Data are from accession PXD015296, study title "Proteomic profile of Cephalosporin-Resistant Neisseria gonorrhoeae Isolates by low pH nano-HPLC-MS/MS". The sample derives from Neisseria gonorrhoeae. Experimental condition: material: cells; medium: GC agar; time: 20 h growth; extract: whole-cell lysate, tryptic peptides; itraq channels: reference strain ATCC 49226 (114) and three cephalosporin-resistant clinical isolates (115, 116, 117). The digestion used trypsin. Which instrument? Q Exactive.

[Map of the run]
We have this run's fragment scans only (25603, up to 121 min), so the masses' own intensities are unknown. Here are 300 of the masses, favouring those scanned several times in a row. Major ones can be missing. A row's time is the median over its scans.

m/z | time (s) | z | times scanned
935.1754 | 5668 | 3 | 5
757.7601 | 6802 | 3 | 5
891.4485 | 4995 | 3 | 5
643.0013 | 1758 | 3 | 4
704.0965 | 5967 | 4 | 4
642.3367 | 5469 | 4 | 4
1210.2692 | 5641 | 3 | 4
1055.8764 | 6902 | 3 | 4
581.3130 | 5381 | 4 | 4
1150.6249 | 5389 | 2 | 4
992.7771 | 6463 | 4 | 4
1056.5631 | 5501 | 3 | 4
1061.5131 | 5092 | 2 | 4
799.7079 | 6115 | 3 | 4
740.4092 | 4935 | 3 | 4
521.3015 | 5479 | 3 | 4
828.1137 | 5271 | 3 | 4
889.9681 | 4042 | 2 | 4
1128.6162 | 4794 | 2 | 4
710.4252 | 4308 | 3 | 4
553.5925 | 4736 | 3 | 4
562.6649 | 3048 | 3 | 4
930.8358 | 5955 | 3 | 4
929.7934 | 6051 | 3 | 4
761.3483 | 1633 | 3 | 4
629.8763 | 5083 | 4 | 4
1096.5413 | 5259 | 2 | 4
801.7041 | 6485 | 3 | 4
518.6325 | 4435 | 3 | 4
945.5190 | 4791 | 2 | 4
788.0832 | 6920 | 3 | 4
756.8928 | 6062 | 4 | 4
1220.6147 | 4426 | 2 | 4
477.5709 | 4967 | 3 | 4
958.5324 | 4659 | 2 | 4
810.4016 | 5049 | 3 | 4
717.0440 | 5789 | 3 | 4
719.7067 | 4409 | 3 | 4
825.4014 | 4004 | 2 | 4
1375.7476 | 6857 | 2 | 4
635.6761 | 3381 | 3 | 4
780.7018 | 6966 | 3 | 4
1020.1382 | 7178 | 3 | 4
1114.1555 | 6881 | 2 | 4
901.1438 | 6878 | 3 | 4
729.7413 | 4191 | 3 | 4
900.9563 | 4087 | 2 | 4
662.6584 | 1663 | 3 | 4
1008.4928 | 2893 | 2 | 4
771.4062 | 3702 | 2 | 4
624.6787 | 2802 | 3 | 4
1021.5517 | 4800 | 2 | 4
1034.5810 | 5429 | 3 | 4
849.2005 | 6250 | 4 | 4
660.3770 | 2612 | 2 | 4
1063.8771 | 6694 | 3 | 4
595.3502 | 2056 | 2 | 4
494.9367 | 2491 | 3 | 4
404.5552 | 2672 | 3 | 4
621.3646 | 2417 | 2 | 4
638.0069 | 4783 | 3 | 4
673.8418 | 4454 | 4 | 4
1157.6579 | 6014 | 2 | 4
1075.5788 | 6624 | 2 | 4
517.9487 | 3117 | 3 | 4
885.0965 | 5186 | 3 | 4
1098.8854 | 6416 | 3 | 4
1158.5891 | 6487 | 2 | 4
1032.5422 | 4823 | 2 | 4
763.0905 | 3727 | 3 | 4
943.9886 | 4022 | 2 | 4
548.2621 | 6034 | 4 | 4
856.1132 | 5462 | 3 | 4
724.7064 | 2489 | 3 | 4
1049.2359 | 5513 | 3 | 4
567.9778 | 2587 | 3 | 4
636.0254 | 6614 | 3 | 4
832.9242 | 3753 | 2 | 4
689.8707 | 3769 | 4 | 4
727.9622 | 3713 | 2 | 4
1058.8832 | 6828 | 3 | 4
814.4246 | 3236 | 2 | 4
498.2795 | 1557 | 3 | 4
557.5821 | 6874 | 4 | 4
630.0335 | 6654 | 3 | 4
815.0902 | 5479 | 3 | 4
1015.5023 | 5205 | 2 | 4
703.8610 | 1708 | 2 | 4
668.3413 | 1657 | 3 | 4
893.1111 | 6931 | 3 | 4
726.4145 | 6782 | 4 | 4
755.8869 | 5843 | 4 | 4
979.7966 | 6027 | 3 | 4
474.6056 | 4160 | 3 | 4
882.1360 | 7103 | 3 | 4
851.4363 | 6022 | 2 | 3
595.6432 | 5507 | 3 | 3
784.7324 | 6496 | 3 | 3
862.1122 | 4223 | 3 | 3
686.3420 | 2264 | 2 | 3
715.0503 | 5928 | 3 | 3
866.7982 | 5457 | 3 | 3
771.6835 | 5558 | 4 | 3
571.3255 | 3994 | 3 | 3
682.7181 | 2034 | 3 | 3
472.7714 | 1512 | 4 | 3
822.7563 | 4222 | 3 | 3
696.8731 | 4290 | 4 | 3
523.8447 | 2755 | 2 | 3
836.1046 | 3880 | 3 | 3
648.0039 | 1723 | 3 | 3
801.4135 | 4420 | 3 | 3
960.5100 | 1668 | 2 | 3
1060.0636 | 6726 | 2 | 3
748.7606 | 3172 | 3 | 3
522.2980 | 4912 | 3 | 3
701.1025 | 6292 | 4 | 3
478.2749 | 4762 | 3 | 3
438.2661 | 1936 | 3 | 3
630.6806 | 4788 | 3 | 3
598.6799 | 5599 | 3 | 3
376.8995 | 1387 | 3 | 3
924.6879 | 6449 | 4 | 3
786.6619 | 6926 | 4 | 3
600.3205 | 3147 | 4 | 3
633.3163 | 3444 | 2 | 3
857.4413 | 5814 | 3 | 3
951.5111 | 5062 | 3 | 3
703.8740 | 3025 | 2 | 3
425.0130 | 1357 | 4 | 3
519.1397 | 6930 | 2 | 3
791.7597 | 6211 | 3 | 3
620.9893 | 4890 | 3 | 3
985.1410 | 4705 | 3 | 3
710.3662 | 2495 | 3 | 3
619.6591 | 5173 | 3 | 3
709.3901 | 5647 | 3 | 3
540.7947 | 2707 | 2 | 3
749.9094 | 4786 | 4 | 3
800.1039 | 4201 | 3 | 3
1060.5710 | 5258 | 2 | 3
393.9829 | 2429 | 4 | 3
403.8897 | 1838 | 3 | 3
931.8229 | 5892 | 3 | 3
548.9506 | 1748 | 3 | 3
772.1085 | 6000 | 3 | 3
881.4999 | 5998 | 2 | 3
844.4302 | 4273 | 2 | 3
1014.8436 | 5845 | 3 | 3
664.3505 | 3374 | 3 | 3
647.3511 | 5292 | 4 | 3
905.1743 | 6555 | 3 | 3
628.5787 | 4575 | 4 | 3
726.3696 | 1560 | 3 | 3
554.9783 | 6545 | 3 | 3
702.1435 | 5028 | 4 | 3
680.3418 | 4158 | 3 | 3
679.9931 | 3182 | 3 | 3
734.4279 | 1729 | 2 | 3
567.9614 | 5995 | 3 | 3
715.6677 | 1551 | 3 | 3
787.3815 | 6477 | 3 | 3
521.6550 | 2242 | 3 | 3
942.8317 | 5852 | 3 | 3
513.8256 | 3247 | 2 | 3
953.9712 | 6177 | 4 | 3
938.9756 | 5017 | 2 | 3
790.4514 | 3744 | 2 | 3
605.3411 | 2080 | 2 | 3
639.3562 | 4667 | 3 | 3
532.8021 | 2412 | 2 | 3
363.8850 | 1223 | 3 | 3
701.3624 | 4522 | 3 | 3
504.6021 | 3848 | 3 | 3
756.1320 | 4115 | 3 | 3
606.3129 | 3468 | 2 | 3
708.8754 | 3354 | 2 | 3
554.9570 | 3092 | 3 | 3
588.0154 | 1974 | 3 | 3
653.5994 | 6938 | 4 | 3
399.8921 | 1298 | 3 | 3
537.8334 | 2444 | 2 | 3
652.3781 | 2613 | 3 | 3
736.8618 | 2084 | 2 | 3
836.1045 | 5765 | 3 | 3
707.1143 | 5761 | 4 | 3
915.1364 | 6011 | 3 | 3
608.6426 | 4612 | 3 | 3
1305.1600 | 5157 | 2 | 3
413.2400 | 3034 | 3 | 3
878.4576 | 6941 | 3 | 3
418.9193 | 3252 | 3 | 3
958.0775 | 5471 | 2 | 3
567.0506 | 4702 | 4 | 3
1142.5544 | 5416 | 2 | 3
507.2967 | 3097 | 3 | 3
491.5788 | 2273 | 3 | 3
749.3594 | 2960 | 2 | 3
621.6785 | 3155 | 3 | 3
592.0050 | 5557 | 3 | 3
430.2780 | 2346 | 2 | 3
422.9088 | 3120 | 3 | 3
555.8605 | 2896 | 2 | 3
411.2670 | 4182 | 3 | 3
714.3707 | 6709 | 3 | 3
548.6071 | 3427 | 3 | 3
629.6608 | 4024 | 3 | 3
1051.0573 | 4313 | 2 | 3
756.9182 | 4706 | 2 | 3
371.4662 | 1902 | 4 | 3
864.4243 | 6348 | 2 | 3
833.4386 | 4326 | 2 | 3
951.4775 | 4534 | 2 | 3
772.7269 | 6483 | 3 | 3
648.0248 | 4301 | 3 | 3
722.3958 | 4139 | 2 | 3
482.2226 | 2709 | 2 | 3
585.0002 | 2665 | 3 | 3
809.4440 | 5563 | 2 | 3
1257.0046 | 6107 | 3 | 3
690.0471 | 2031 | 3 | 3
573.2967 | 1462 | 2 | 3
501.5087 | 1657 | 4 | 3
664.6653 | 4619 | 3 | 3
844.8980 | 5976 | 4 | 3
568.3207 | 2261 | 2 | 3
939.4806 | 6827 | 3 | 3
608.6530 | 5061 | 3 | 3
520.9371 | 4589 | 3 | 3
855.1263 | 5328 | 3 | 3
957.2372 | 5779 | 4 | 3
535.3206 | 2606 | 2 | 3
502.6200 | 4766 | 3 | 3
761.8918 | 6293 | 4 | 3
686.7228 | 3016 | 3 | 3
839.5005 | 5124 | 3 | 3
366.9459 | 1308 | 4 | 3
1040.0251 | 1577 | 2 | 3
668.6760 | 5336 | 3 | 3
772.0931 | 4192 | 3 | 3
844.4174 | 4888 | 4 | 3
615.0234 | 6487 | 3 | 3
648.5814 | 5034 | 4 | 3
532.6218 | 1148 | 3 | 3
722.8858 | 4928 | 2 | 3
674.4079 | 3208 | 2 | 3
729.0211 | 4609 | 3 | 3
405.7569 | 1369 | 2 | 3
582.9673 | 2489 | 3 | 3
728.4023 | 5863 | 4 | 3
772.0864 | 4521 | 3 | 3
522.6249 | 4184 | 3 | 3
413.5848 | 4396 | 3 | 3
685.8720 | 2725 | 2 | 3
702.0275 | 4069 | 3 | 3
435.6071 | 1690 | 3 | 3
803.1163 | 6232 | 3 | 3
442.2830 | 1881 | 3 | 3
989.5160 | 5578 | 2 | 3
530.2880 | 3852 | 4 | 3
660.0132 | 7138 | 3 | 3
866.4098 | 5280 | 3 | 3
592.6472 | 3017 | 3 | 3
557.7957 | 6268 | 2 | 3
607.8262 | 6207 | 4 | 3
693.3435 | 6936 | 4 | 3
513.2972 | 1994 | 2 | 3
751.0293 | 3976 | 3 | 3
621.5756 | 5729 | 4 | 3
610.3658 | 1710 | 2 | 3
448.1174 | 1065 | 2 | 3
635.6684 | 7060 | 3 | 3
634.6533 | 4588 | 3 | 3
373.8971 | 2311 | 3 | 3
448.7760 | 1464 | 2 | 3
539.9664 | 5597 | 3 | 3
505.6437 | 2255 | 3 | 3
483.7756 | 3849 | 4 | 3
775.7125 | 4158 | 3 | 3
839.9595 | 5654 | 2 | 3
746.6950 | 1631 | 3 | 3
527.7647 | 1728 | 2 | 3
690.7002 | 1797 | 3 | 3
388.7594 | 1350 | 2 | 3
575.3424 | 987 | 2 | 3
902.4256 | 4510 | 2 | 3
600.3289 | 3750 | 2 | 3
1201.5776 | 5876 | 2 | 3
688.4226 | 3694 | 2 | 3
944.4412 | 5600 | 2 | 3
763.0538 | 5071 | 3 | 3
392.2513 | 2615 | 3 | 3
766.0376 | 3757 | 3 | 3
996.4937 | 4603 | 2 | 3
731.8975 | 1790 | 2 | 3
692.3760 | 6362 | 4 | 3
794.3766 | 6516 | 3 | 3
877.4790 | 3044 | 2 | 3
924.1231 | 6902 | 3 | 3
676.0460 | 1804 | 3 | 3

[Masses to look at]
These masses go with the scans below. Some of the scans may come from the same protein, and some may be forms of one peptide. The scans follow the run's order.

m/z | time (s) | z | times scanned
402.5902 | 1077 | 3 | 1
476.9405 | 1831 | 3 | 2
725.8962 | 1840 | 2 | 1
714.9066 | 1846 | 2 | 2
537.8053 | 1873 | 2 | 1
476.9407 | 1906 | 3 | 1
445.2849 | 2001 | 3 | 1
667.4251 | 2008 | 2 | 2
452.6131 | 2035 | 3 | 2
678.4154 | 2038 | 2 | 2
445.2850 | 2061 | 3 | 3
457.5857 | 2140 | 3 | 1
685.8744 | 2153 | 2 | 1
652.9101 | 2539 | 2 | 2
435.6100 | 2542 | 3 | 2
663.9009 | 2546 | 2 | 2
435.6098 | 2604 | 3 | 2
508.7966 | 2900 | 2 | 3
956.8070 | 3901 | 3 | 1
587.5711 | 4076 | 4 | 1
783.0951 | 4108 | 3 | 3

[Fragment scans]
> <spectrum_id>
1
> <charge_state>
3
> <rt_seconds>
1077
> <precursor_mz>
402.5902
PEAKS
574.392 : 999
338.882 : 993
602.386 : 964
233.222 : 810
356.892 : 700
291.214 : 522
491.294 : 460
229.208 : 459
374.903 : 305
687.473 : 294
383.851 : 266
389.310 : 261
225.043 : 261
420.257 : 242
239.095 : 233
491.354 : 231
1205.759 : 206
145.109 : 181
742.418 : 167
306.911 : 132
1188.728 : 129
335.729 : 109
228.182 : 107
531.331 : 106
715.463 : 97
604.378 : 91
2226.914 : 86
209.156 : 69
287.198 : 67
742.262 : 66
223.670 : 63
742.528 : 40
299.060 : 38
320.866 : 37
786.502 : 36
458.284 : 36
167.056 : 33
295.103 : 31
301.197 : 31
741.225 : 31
Best match: [iTRAQ4plex]-K[iTRAQ4plex]GQIAEK[iTRAQ4plex] [0.99]
Source protein: ParB (korB, D5K9J0)
Matched peaks: 145.109 is cleaved tag, 209.156 is b1^2+, 291.214 is y1, 389.310 is a1, 420.257 is y2, 458.284 is b6^2+, 491.294 is y3, 574.392 is a3, 602.386 is b3, 604.378 is y4, 687.473 is a4, 715.463 is b4, 786.502 is b5, 1205.759 is prec

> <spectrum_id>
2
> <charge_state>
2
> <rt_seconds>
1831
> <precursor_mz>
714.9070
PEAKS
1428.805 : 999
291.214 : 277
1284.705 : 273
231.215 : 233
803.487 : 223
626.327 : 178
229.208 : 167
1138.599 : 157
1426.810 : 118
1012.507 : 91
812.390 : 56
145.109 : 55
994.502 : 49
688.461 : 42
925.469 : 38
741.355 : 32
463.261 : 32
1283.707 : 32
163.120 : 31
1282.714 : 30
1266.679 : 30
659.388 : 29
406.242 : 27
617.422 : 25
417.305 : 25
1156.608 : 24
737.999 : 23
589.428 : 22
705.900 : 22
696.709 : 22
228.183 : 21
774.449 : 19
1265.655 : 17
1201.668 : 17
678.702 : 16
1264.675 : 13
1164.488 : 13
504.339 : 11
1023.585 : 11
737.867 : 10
Best match: [iTRAQ4plex]-K[iTRAQ4plex]SLADYGDK[iTRAQ4plex] [0.99]
Source protein: Chaperone protein DnaK (dnaK, Q5F6W5)
Matched peaks: 145.109 is cleaved tag, 291.214 is y1, 406.242 is y2, 417.305 is b1, 463.261 is y3, 504.339 is b2, 589.428 is a3, 617.422 is b3, 626.327 is y4, 688.461 is b4, 705.900 is prec-H2O^2+, 741.355 is y5, 803.487 is b5, 812.390 is y6, 925.469 is y7, 994.502 is y8-H2O, 1012.507 is y8, 1138.599 is b8, 1428.805 is prec

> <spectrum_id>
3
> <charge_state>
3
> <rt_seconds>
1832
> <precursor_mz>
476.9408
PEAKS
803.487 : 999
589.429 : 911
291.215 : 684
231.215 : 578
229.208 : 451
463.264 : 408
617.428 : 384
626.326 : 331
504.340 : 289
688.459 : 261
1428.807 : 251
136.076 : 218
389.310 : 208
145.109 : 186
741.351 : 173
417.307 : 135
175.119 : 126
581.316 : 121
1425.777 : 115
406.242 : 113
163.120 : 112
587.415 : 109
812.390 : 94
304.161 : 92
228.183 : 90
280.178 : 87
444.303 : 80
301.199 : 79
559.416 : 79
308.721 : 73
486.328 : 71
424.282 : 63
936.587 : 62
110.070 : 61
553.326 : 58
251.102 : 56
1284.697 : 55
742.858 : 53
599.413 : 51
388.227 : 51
Same neutral mass as scan 2, in a different charge state and at about the same time. Recurring here: that scan's b4, b5, y1, y2, y3, y4, y5 and y6.
Best match: [iTRAQ4plex]-K[iTRAQ4plex]SLADYGDK[iTRAQ4plex] [0.99]
Source protein: Chaperone protein DnaK (dnaK, Q5F6W5)
Matched peaks: 136.076 is Y immonium, 145.109 is cleaved tag, 291.215 is y1, 389.310 is a1, 406.242 is y2, 417.307 is b1, 463.264 is y3, 486.328 is b2-H2O, 504.340 is b2, 589.429 is a3, 599.413 is b3-H2O, 617.428 is b3, 626.326 is y4, 688.459 is b4, 741.351 is y5, 803.487 is b5, 812.390 is y6, 1428.807 is prec

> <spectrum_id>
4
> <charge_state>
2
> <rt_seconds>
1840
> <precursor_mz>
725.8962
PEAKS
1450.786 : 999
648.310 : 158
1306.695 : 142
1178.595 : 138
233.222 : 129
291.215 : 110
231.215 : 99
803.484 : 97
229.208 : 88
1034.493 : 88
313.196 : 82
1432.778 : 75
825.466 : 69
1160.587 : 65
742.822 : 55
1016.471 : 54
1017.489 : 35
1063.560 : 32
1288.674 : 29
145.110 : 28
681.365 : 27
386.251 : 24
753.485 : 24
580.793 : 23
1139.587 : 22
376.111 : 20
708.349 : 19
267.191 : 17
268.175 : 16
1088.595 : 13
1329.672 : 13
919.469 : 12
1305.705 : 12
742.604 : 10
Best match: [iTRAQ4plex]-K[iTRAQ4plex]SLADYGDK[iTRAQ4plex] and a sodium ion in place of a proton (+21.982 Da), position not fixed by the fragments [0.35] or another sequence or form [0.65]
Source protein: Chaperone protein DnaK (dnaK, Q5F6W5), if the peptide is right
Matched peaks: 145.110 is cleaved tag, 291.215 is y1, 580.793 is b8^2+, 648.310 is y4, 803.484 is b5, 1016.471 is y8-H2O, 1034.493 is y8, 1160.587 is b8, 1450.786 is prec

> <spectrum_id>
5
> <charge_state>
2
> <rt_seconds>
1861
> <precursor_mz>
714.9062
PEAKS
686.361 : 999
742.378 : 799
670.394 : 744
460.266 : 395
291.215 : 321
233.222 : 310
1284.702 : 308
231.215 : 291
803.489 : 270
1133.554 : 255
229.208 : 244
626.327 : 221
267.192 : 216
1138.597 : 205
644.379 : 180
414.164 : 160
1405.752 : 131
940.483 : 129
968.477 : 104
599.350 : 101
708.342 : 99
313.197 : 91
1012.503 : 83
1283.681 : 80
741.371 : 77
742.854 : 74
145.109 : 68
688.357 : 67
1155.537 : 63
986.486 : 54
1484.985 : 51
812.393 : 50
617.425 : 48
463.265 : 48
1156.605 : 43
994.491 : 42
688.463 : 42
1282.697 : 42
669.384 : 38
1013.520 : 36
Same precursor as scan 2. The peaks in common include that scan's b4, b5, b8, y1, y3, y4, y6 and y8.
Best match: [iTRAQ4plex]-K[iTRAQ4plex]SLADYGDK[iTRAQ4plex] [0.99]
Source protein: Chaperone protein DnaK (dnaK, Q5F6W5)
Matched peaks: 145.109 is cleaved tag, 291.215 is y1, 463.265 is y3, 617.425 is b3, 626.327 is y4, 688.463 is b4, 803.489 is b5, 812.393 is y6, 994.491 is y8-H2O, 1012.503 is y8, 1138.597 is b8

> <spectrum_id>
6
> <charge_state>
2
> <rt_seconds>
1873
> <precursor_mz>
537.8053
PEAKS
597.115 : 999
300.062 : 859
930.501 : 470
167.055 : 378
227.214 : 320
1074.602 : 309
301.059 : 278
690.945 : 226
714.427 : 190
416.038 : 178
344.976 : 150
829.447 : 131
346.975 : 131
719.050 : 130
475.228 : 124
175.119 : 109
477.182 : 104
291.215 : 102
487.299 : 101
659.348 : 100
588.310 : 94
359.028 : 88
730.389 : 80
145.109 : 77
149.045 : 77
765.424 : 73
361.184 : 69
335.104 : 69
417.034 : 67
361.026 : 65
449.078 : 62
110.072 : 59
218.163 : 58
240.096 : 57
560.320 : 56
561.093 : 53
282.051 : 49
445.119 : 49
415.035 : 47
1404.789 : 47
Best match: [iTRAQ4plex]-TDNIAAVAR [0.99]
Source protein: Ribulose-phosphate 3-epimerase (rpe, Q5F8L4)
Matched peaks: 145.109 is cleaved tag, 175.119 is y1, 218.163 is a1, 361.184 is b2, 475.228 is b3, 487.299 is y5, 560.320 is a4, 588.310 is b4, 659.348 is b5, 714.427 is y7, 730.389 is b6, 829.447 is b7, 1074.602 is prec

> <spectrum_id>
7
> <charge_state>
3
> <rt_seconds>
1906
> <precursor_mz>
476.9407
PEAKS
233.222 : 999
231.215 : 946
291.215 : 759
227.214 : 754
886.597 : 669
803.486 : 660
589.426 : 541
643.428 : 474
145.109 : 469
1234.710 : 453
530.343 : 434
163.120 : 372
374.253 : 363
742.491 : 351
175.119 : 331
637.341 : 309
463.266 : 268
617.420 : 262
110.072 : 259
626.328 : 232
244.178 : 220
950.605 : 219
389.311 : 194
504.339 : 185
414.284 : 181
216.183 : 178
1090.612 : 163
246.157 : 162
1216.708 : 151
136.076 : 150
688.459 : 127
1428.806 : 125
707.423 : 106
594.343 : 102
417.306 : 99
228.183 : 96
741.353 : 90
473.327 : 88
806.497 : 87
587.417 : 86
Same precursor as scan 3. Shared peaks include that scan's b2, b3, b4, b5, y1, y3, y4 and y5.
Best match: [iTRAQ4plex]-K[iTRAQ4plex]SLADYGDK[iTRAQ4plex] [0.99]
Source protein: Chaperone protein DnaK (dnaK, Q5F6W5)
Matched peaks: 136.076 is Y immonium, 145.109 is cleaved tag, 291.215 is y1, 389.311 is a1, 417.306 is b1, 463.266 is y3, 504.339 is b2, 589.426 is a3, 617.420 is b3, 626.328 is y4, 688.459 is b4, 741.353 is y5, 803.486 is b5, 1428.806 is prec

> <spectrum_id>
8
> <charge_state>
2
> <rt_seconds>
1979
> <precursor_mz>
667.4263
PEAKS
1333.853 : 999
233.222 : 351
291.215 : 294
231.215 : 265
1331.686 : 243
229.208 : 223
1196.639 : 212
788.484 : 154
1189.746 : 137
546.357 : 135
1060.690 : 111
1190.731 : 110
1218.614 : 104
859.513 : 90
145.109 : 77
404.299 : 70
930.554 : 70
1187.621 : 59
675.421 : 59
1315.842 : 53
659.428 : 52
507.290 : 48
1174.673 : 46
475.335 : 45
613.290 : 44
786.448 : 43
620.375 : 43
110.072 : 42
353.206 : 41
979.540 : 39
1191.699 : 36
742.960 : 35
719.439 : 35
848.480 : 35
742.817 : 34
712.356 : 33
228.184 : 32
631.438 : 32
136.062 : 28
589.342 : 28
Best match: [iTRAQ4plex]-EK[iTRAQ4plex]IEAALK[iTRAQ4plex] [0.99]
Source protein: Chaperone protein DnaK (dnaK, Q5F6W5)
Matched peaks: 145.109 is cleaved tag, 291.215 is y1, 404.299 is y2, 475.335 is y3, 546.357 is b2, 631.438 is a3, 659.428 is b3, 675.421 is y5, 788.484 is b4, 859.513 is b5, 930.554 is b6, 1060.690 is y7

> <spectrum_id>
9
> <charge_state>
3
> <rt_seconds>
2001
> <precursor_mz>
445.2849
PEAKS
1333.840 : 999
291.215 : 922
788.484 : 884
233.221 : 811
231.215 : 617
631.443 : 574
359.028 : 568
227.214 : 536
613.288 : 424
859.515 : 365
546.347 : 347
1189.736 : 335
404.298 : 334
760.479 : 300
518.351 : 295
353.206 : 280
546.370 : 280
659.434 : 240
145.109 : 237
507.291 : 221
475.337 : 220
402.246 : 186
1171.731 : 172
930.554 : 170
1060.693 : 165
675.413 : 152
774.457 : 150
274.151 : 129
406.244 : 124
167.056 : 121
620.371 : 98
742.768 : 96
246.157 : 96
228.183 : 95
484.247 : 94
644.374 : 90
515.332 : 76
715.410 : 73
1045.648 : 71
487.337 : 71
The same neutral mass as scan 8, at another charge and at about the same time. Recurring here: that scan's b4, b5, b6, y1, y2, y3, y5 and y7.
Best match: [iTRAQ4plex]-EK[iTRAQ4plex]IEAALK[iTRAQ4plex] [0.99]
Source protein: Chaperone protein DnaK (dnaK, Q5F6W5)
Matched peaks: 145.109 is cleaved tag, 246.157 is a1, 274.151 is b1, 291.215 is y1, 404.298 is y2, 475.337 is y3, 515.332 is internal-K[iTRAQ4plex]IE, 518.351 is a2, 546.347 is b2, 546.370 is y4, 631.443 is a3, 659.434 is b3, 675.413 is y5, 760.479 is a4, 788.484 is b4, 859.515 is b5, 930.554 is b6, 1060.693 is y7, 1333.840 is prec

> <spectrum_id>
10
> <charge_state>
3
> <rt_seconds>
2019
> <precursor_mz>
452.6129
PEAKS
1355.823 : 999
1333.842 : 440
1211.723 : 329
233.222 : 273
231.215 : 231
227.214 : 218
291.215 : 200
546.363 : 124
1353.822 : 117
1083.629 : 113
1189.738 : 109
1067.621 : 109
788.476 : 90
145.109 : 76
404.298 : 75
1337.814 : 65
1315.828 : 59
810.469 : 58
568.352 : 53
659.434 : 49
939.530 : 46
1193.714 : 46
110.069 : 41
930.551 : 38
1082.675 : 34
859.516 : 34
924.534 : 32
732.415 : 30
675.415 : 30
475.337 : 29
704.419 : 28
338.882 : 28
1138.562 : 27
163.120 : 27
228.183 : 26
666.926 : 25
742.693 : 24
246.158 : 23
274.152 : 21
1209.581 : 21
Best match: unidentified

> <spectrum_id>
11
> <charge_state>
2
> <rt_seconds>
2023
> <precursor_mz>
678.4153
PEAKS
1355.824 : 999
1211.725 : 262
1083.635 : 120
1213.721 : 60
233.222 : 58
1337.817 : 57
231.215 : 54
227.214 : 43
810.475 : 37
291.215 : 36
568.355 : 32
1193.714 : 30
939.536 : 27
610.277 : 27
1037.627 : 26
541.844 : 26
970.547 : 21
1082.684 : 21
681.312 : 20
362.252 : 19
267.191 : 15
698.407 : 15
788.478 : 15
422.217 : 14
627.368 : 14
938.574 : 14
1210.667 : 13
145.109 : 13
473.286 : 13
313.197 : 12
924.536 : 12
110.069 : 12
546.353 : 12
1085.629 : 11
Best match: unassigned

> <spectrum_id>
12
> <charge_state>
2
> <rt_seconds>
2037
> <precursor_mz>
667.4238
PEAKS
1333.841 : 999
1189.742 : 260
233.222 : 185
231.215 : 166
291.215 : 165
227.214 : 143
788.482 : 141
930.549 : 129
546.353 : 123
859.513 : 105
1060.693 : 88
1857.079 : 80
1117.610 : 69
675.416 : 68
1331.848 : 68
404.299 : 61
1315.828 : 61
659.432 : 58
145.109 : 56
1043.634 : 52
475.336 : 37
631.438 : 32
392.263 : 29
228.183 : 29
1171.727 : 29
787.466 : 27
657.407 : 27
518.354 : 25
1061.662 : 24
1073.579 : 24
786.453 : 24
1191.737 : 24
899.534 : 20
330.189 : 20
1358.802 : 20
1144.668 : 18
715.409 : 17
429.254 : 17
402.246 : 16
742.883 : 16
The same neutral mass as scan 9, at another charge. Recurring here: that scan's b4, b5, b6, y1, y2, y3, y5 and y7.
Best match: [iTRAQ4plex]-EK[iTRAQ4plex]IEAALK[iTRAQ4plex] [0.99]
Source protein: Chaperone protein DnaK (dnaK, Q5F6W5)
Matched peaks: 145.109 is cleaved tag, 291.215 is y1, 404.299 is y2, 475.336 is y3, 518.354 is a2, 546.353 is b2, 631.438 is a3, 657.407 is y5-H2O, 659.432 is b3, 675.416 is y5, 788.482 is b4, 859.513 is b5, 930.549 is b6, 1043.634 is b7, 1060.693 is y7, 1333.841 is prec

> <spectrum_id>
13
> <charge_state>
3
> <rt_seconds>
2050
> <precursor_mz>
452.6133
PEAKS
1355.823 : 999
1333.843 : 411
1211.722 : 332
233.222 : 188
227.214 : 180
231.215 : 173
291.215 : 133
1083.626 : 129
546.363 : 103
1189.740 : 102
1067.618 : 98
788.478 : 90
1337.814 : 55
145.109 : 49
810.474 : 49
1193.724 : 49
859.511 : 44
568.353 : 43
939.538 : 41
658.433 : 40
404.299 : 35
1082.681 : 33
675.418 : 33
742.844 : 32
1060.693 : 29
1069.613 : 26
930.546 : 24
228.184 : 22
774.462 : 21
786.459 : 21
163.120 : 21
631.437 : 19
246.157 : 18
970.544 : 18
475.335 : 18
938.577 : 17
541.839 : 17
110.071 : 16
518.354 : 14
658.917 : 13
Best match: unknown

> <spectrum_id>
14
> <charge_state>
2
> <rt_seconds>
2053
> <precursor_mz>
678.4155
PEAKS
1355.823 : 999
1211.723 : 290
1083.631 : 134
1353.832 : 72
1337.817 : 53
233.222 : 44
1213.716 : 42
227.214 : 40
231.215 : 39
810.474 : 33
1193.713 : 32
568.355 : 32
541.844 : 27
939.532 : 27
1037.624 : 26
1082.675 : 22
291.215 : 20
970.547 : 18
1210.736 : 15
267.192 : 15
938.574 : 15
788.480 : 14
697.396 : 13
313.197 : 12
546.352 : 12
Best match: unknown

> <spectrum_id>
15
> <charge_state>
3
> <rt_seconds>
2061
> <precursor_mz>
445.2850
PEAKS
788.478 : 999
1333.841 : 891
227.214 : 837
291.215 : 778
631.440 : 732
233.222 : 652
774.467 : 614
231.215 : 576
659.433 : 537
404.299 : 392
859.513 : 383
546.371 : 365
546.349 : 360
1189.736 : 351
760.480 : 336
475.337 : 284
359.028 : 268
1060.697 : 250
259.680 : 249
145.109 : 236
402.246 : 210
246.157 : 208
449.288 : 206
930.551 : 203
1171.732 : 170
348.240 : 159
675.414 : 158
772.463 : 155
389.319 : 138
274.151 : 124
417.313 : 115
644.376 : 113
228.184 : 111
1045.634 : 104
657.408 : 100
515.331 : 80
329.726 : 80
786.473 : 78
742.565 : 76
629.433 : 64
The same neutral mass as scan 12, at another charge and at about the same time. Recurring here: scan 12's b4, b5, b6, y1, y2, y3, y5 and y7.
Best match: [iTRAQ4plex]-EK[iTRAQ4plex]IEAALK[iTRAQ4plex] [0.99]
Source protein: Chaperone protein DnaK (dnaK, Q5F6W5)
Matched peaks: 145.109 is cleaved tag, 246.157 is a1, 274.151 is b1, 291.215 is y1, 404.299 is y2, 475.337 is y3, 515.331 is internal-K[iTRAQ4plex]IE, 546.349 is b2, 546.371 is y4, 631.440 is a3, 657.408 is y5-H2O, 659.433 is b3, 675.414 is y5, 760.480 is a4, 788.478 is b4, 859.513 is b5, 930.551 is b6, 1060.697 is y7, 1333.841 is prec

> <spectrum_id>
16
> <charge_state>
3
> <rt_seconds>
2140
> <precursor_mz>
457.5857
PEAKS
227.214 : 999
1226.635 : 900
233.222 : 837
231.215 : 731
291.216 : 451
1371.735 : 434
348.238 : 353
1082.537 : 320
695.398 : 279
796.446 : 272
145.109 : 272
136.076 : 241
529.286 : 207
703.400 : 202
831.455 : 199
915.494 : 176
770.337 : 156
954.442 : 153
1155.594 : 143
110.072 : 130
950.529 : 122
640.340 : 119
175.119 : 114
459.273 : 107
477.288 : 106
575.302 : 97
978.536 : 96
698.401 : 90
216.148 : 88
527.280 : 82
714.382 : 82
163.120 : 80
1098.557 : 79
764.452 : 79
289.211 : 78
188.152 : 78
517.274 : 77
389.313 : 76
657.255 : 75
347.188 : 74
Best match: [iTRAQ4plex]-AMLDRYEGK[iTRAQ4plex] [0.90]
Source protein: Ribulose-phosphate 3-epimerase (rpe, Q5F8L4)
Matched peaks: 136.076 is Y immonium, 145.109 is cleaved tag, 188.152 is a1, 216.148 is b1, 291.216 is y1, 347.188 is b2, 348.238 is y2, 459.273 is y3-H2O, 477.288 is y3, 575.302 is b4, 640.340 is y4, 714.382 is b5-NH3, 796.446 is y5, 1155.594 is y8

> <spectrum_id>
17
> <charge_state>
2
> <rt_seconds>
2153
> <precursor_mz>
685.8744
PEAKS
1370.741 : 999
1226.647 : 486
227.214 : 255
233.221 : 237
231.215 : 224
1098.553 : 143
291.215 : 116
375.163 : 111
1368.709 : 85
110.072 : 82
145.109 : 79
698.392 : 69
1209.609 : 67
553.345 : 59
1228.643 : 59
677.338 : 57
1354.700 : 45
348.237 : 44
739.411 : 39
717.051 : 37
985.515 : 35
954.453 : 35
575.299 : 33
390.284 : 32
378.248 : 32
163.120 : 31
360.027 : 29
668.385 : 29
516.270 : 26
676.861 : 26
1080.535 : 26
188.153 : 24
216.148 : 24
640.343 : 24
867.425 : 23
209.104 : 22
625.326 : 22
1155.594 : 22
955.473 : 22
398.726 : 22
The same neutral mass as scan 16, at another charge and at about the same time. Recurring here: that scan's b1, b4, y1, y2, y4 and y8.
Best match: [iTRAQ4plex]-AMLDRYEGK[iTRAQ4plex] [0.90]
Source protein: Ribulose-phosphate 3-epimerase (rpe, Q5F8L4)
Matched peaks: 145.109 is cleaved tag, 188.153 is a1, 216.148 is b1, 291.215 is y1, 348.237 is y2, 398.726 is y5^2+, 575.299 is b4, 640.343 is y4, 676.861 is prec-H2O^2+, 1080.535 is b8, 1155.594 is y8, 1370.741 is prec

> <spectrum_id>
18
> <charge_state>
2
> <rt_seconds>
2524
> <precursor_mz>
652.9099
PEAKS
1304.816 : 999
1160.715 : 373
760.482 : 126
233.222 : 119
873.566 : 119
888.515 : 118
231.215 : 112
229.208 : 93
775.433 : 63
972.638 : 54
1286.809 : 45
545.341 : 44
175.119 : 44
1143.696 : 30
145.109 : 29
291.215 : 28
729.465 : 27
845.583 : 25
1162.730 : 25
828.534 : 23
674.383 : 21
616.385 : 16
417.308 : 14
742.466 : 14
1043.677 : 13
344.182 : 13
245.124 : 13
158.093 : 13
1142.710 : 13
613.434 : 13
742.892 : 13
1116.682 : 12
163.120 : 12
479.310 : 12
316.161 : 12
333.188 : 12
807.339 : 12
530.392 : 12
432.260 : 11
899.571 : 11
Best match: [iTRAQ4plex]-K[iTRAQ4plex]LTELVASR [0.99]
Source protein: Chaperone protein DnaK (dnaK, Q5F6W5)
Matched peaks: 145.109 is cleaved tag, 158.093 is y1-NH3, 175.119 is y1, 245.124 is y2-NH3, 316.161 is y3-NH3, 333.188 is y3, 344.182 is internal-LTE, 417.308 is b1, 432.260 is y4, 530.392 is b2, 545.341 is y5, 613.434 is b3-H2O, 674.383 is y6, 742.466 is b4-H2O, 760.482 is b4, 775.433 is y7, 873.566 is b5, 888.515 is y8, 972.638 is b6, 1043.677 is b7, 1304.816 is prec

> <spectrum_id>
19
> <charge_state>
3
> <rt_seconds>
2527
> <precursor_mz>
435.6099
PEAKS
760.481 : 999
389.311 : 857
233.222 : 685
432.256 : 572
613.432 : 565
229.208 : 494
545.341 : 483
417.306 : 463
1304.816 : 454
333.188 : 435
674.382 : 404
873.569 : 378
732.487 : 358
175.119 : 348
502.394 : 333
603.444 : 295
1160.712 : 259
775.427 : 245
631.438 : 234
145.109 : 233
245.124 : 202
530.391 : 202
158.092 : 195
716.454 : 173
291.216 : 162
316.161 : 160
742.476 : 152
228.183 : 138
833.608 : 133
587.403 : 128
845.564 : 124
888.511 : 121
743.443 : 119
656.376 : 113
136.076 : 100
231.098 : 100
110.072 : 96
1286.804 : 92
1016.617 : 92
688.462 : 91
Same neutral mass as scan 18, in a different charge state and at about the same time. Recurring here: that scan's b5, y1, y3, y4, y5, y6, y7 and y8.
Best match: [iTRAQ4plex]-K[iTRAQ4plex]LTELVASR [0.99]
Source protein: Chaperone protein DnaK (dnaK, Q5F6W5)
Matched peaks: 145.109 is cleaved tag, 158.092 is y1-NH3, 175.119 is y1, 231.098 is internal-TE, 245.124 is y2-NH3, 316.161 is y3-NH3, 333.188 is y3, 389.311 is a1, 417.306 is b1, 432.256 is y4, 502.394 is a2, 530.391 is b2, 545.341 is y5, 603.444 is a3, 613.432 is b3-H2O, 631.438 is b3, 656.376 is y6-H2O, 674.382 is y6, 732.487 is a4, 742.476 is b4-H2O, 760.481 is b4, 775.427 is y7, 845.564 is a5, 873.569 is b5, 888.511 is y8, 1304.816 is prec

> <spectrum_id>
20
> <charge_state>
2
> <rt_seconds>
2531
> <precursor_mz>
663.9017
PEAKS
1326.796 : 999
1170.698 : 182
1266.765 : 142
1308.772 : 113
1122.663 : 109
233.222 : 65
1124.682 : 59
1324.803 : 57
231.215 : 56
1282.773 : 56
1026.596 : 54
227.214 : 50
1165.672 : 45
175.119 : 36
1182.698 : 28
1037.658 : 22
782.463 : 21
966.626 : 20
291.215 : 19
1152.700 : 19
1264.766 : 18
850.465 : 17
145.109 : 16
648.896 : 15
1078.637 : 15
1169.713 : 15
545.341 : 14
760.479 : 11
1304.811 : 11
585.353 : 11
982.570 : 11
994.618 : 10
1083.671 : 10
Best match: [iTRAQ4plex]-K[iTRAQ4plex]LTELVASR plus a sodium ion in place of a proton (+21.982 Da), site not determined [0.40] or another sequence or form [0.60]
Source protein: Chaperone protein DnaK (dnaK, Q5F6W5), if the peptide is right
Matched peaks: 145.109 is cleaved tag, 175.119 is y1, 545.341 is y5, 782.463 is b4, 966.626 is a6, 994.618 is b6, 1326.796 is prec

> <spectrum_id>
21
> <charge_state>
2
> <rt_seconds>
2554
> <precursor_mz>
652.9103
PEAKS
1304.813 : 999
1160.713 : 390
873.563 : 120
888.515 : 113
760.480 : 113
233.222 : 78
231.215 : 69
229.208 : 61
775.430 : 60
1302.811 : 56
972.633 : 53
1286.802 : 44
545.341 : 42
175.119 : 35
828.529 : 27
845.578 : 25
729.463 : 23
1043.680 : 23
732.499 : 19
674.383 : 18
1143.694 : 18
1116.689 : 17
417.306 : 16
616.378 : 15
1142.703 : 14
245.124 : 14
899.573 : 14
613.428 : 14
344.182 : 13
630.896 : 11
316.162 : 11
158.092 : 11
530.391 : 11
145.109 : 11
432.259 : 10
Same precursor as scan 18. Shared peaks include scan 18's b6, b7, y1, y4, y5, y6, y7 and y8.
Best match: [iTRAQ4plex]-K[iTRAQ4plex]LTELVASR [0.99]
Source protein: Chaperone protein DnaK (dnaK, Q5F6W5)
Matched peaks: 145.109 is cleaved tag, 158.092 is y1-NH3, 175.119 is y1, 245.124 is y2-NH3, 316.162 is y3-NH3, 344.182 is internal-LTE, 417.306 is b1, 432.259 is y4, 530.391 is b2, 545.341 is y5, 613.428 is b3-H2O, 674.383 is y6, 760.480 is b4, 775.430 is y7, 873.563 is b5, 888.515 is y8, 972.633 is b6, 1043.680 is b7, 1304.813 is prec

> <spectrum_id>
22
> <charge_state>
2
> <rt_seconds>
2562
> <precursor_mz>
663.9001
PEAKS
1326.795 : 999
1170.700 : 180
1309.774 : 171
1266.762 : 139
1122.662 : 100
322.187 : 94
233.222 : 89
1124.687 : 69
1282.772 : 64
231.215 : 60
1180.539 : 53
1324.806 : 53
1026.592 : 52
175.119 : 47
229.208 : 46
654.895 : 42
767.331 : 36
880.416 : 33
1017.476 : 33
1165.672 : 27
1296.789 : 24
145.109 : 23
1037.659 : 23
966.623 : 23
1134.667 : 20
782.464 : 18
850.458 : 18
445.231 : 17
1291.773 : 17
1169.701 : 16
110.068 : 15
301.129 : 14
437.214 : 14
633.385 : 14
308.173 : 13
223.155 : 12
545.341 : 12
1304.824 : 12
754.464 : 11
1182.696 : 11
Best match: [iTRAQ4plex]-K[iTRAQ4plex]LTELVASR with a sodium ion in place of a proton (+21.982 Da) (unlocalised) [0.30] or another sequence or form [0.70]
Source protein: Chaperone protein DnaK (dnaK, Q5F6W5), if the peptide is right
Matched peaks: 145.109 is cleaved tag, 175.119 is y1, 545.341 is y5, 654.895 is prec-H2O^2+, 754.464 is a4, 782.464 is b4, 1134.667 is b8-H2O, 1326.795 is prec

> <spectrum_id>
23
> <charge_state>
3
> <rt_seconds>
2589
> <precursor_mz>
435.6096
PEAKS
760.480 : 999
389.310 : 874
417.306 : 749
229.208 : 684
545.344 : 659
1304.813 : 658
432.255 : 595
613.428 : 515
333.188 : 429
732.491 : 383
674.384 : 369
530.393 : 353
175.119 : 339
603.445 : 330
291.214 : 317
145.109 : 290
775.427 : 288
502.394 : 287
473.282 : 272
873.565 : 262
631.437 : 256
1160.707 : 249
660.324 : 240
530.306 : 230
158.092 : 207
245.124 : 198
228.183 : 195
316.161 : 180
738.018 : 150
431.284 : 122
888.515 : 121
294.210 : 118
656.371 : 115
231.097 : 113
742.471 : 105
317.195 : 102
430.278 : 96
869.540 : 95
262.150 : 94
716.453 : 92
Same precursor as scan 19. The peaks in common include that scan's b5, y1, y3, y4, y5, y6, y7 and y8.
Best match: [iTRAQ4plex]-K[iTRAQ4plex]LTELVASR [0.99]
Source protein: Chaperone protein DnaK (dnaK, Q5F6W5)
Matched peaks: 145.109 is cleaved tag, 158.092 is y1-NH3, 175.119 is y1, 231.097 is internal-TE, 245.124 is y2-NH3, 262.150 is y2, 316.161 is y3-NH3, 333.188 is y3, 389.310 is a1, 417.306 is b1, 432.255 is y4, 502.394 is a2, 530.393 is b2, 545.344 is y5, 603.445 is a3, 613.428 is b3-H2O, 631.437 is b3, 656.371 is y6-H2O, 674.384 is y6, 742.471 is b4-H2O, 760.480 is b4, 775.427 is y7, 873.565 is b5, 888.515 is y8, 1304.813 is prec

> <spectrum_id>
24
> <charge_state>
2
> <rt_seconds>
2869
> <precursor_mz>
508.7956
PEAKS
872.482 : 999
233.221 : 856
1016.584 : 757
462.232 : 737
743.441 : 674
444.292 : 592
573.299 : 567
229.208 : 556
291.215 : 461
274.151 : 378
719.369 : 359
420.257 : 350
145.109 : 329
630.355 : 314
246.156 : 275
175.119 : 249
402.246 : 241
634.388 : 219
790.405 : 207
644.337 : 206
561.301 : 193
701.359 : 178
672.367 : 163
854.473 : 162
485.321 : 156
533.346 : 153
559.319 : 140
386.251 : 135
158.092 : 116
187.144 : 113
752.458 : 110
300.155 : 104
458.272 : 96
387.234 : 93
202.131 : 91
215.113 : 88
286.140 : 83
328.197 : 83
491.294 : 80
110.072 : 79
Best match: [iTRAQ4plex]-EIADVIGR [0.99]
Source protein: ParB (korB, D5K9J0)
Matched peaks: 145.109 is cleaved tag, 158.092 is y1-NH3, 175.119 is y1, 215.113 is y2-NH3, 246.156 is a1, 274.151 is b1, 286.140 is internal-ADV, 300.155 is internal-IAD, 328.197 is y3-NH3, 387.234 is b2, 444.292 is y4, 458.272 is b3, 559.319 is y5, 573.299 is b4, 630.355 is y6, 672.367 is b5, 743.441 is y7, 1016.584 is prec

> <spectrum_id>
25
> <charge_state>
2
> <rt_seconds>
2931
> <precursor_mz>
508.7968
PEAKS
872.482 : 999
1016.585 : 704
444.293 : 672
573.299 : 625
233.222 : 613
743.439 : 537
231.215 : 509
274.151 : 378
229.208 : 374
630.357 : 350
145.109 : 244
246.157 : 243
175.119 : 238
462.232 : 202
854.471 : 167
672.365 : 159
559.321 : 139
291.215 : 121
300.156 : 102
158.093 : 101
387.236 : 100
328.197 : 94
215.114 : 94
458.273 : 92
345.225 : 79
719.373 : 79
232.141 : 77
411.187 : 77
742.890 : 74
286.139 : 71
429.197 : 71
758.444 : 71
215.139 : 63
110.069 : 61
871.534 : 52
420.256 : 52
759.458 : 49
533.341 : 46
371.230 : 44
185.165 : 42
Same precursor as scan 24. Shared peaks include that scan's b3, b4, b5, y1, y4, y5, y6 and y7.
Best match: [iTRAQ4plex]-EIADVIGR [0.99]
Source protein: ParB (korB, D5K9J0)
Matched peaks: 145.109 is cleaved tag, 158.093 is y1-NH3, 175.119 is y1, 215.114 is y2-NH3, 232.141 is y2, 246.157 is a1, 274.151 is b1, 286.139 is internal-ADV, 300.156 is internal-IAD, 328.197 is y3-NH3, 345.225 is y3, 387.236 is b2, 444.293 is y4, 458.273 is b3, 559.321 is y5, 573.299 is b4, 630.357 is y6, 672.365 is b5, 743.439 is y7, 1016.585 is prec

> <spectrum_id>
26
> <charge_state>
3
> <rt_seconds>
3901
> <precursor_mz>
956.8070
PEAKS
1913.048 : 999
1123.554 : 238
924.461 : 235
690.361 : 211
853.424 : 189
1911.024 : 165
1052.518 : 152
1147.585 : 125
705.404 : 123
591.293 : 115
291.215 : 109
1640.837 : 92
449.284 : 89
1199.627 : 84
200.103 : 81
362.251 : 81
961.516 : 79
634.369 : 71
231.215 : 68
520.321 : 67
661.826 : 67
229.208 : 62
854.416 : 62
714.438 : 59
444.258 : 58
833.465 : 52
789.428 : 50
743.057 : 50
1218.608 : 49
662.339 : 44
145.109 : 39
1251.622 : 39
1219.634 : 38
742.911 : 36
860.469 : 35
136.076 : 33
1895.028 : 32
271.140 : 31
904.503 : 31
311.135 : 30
Best match: [iTRAQ4plex]-LGEM[Oxidation]VYAQAQAEAQAGEGAQANASAK[iTRAQ4plex] [0.99]
Source protein: Chaperone protein DnaK (dnaK, Q5F6W5)
Matched peaks: 136.076 is Y immonium, 145.109 is cleaved tag, 200.103 is internal-AQ, 271.140 is internal-AQA, 291.215 is y1, 362.251 is y2, 444.258 is b3, 449.284 is y3, 520.321 is y4, 591.293 is b4, 634.369 is y5, 690.361 is b5, 705.404 is y6, 789.428 is b6-CH4SO, 833.465 is y7, 853.424 is b6, 860.469 is b7-CH4SO, 904.503 is y8, 924.461 is b7, 961.516 is y9, 1052.518 is b8, 1123.554 is b9, 1147.585 is y11, 1218.608 is y12, 1251.622 is b10

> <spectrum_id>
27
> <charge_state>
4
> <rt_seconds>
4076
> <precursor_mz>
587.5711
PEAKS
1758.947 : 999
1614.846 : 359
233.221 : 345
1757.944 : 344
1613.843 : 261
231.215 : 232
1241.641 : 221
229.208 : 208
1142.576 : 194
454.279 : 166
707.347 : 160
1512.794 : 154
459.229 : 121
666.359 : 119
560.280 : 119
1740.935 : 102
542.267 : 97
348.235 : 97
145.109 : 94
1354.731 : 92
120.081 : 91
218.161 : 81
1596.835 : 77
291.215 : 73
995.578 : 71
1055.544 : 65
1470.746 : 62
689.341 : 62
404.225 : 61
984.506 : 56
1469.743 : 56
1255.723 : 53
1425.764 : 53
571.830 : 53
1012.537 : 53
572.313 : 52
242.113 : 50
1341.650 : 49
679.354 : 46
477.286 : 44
Best match: [iTRAQ4plex]-AGADTFVAGSAIFGK[iTRAQ4plex]PDYK[iTRAQ4plex] [0.99]
Source protein: Ribulose-phosphate 3-epimerase (rpe, Q5F8L4)
Matched peaks: 120.081 is F immonium, 145.109 is cleaved tag, 291.215 is y1, 454.279 is y2, 459.229 is b4, 542.267 is b5-H2O, 560.280 is b5, 571.830 is y7^2+, 666.359 is y4, 679.354 is a6, 689.341 is b6-H2O, 707.347 is b6, 995.578 is y6, 1255.723 is y8

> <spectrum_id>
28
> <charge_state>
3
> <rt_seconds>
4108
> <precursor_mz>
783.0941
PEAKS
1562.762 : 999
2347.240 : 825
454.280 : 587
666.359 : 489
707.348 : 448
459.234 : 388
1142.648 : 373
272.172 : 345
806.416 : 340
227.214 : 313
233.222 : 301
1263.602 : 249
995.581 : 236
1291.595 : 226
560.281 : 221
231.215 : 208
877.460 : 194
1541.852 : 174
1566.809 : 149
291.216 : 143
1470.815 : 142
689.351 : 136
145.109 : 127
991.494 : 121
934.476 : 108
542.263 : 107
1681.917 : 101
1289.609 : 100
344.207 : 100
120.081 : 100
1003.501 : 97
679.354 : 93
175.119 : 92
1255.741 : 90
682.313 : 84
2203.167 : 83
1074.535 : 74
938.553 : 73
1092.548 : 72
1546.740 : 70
Same neutral mass as scan 27, at another charge. The peaks in common include that scan's b4, b5, b6, y1, y2, y4, y6 and y8.
Best match: [iTRAQ4plex]-AGADTFVAGSAIFGK[iTRAQ4plex]PDYK[iTRAQ4plex] [0.99]
Source protein: Ribulose-phosphate 3-epimerase (rpe, Q5F8L4)
Matched peaks: 120.081 is F immonium, 145.109 is cleaved tag, 291.216 is y1, 344.207 is b3, 454.280 is y2, 459.234 is b4, 542.263 is b5-H2O, 560.281 is b5, 666.359 is y4, 679.354 is a6, 707.348 is b6, 806.416 is b7, 877.460 is b8, 934.476 is b9, 938.553 is y5, 995.581 is y6, 1003.501 is b10-H2O, 1074.535 is b11-H2O, 1092.548 is b11, 1142.648 is y7, 1255.741 is y8, 1470.815 is y11, 1541.852 is y12, 1681.917 is b15

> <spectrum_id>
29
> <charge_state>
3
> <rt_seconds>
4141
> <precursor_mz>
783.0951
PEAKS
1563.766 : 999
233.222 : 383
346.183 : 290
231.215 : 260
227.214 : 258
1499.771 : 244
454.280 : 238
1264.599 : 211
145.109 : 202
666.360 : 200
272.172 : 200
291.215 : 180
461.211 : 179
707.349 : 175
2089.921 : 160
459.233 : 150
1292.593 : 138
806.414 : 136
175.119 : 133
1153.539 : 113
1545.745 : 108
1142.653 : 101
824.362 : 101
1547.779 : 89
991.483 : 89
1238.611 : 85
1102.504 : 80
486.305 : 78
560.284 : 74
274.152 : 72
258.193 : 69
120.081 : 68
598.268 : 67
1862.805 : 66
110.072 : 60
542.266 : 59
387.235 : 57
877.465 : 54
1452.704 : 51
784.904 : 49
The same precursor as scan 28. The peaks in common include that scan's b5, b6, b7, b8, y1, y2, y4 and y7.
Best match: [iTRAQ4plex]-AGADTFVAGSAIFGK[iTRAQ4plex]PDYK[iTRAQ4plex] [0.99]
Source protein: Ribulose-phosphate 3-epimerase (rpe, Q5F8L4)
Matched peaks: 120.081 is F immonium, 145.109 is cleaved tag, 291.215 is y1, 454.280 is y2, 459.233 is b4, 542.266 is b5-H2O, 560.284 is b5, 666.360 is y4, 707.349 is b6, 806.414 is b7, 877.465 is b8, 1142.653 is y7

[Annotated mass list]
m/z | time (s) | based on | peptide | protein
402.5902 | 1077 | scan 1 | [iTRAQ4plex]-K[iTRAQ4plex]GQIAEK[iTRAQ4plex] | korB
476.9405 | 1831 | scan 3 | [iTRAQ4plex]-K[iTRAQ4plex]SLADYGDK[iTRAQ4plex] | dnaK
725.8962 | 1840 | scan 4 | [iTRAQ4plex]-K[iTRAQ4plex]SLADYGDK[iTRAQ4plex] plus a sodium ion in place of a proton (+21.982 Da), site not determined (only a guess) | dnaK, if the peptide is right
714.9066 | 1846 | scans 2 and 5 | [iTRAQ4plex]-K[iTRAQ4plex]SLADYGDK[iTRAQ4plex] | dnaK
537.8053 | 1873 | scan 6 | [iTRAQ4plex]-TDNIAAVAR | rpe
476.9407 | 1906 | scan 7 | [iTRAQ4plex]-K[iTRAQ4plex]SLADYGDK[iTRAQ4plex] | dnaK
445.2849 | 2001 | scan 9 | [iTRAQ4plex]-EK[iTRAQ4plex]IEAALK[iTRAQ4plex] | dnaK
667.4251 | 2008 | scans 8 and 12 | [iTRAQ4plex]-EK[iTRAQ4plex]IEAALK[iTRAQ4plex] | dnaK
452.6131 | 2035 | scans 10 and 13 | no label | -
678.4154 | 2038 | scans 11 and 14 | no label | -
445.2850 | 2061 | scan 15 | [iTRAQ4plex]-EK[iTRAQ4plex]IEAALK[iTRAQ4plex] | dnaK
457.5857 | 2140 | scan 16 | [iTRAQ4plex]-AMLDRYEGK[iTRAQ4plex] | rpe
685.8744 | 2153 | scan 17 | [iTRAQ4plex]-AMLDRYEGK[iTRAQ4plex] | rpe
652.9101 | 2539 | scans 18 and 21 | [iTRAQ4plex]-K[iTRAQ4plex]LTELVASR | dnaK
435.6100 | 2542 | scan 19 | [iTRAQ4plex]-K[iTRAQ4plex]LTELVASR | dnaK
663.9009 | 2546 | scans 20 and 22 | [iTRAQ4plex]-K[iTRAQ4plex]LTELVASR with a sodium ion in place of a proton (+21.982 Da) (unlocalised) (only a guess) | dnaK, if the peptide is right
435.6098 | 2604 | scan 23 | [iTRAQ4plex]-K[iTRAQ4plex]LTELVASR | dnaK
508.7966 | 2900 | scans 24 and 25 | [iTRAQ4plex]-EIADVIGR | korB
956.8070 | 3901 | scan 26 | [iTRAQ4plex]-LGEM[Oxidation]VYAQAQAEAQAGEGAQANASAK[iTRAQ4plex] | dnaK
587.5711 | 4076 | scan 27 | [iTRAQ4plex]-AGADTFVAGSAIFGK[iTRAQ4plex]PDYK[iTRAQ4plex] | rpe
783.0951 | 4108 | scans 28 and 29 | [iTRAQ4plex]-AGADTFVAGSAIFGK[iTRAQ4plex]PDYK[iTRAQ4plex] | rpe

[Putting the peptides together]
- Scans 1, 24 and 25: 2 peptides of ParB (korB, D5K9J0). These scans cover residues 126-133 and 141-147 of its 305 residues.
- Scans 2, 3, 5, 7, 8, 9, 12, 15, 18, 19, 21, 23 and 26: 4 peptides of Chaperone protein DnaK (dnaK, Q5F6W5). These scans cover residues 529-537, 549-557, 564-571 and 599-624 of its 642 residues. Scans 4, 20 and 22 may belong here too.
- Scans 6, 16, 17, 27, 28 and 29: 3 peptides of Ribulose-phosphate 3-epimerase (rpe, Q5F8L4). These scans cover residues 162-170 and 185-212 of its 230 residues.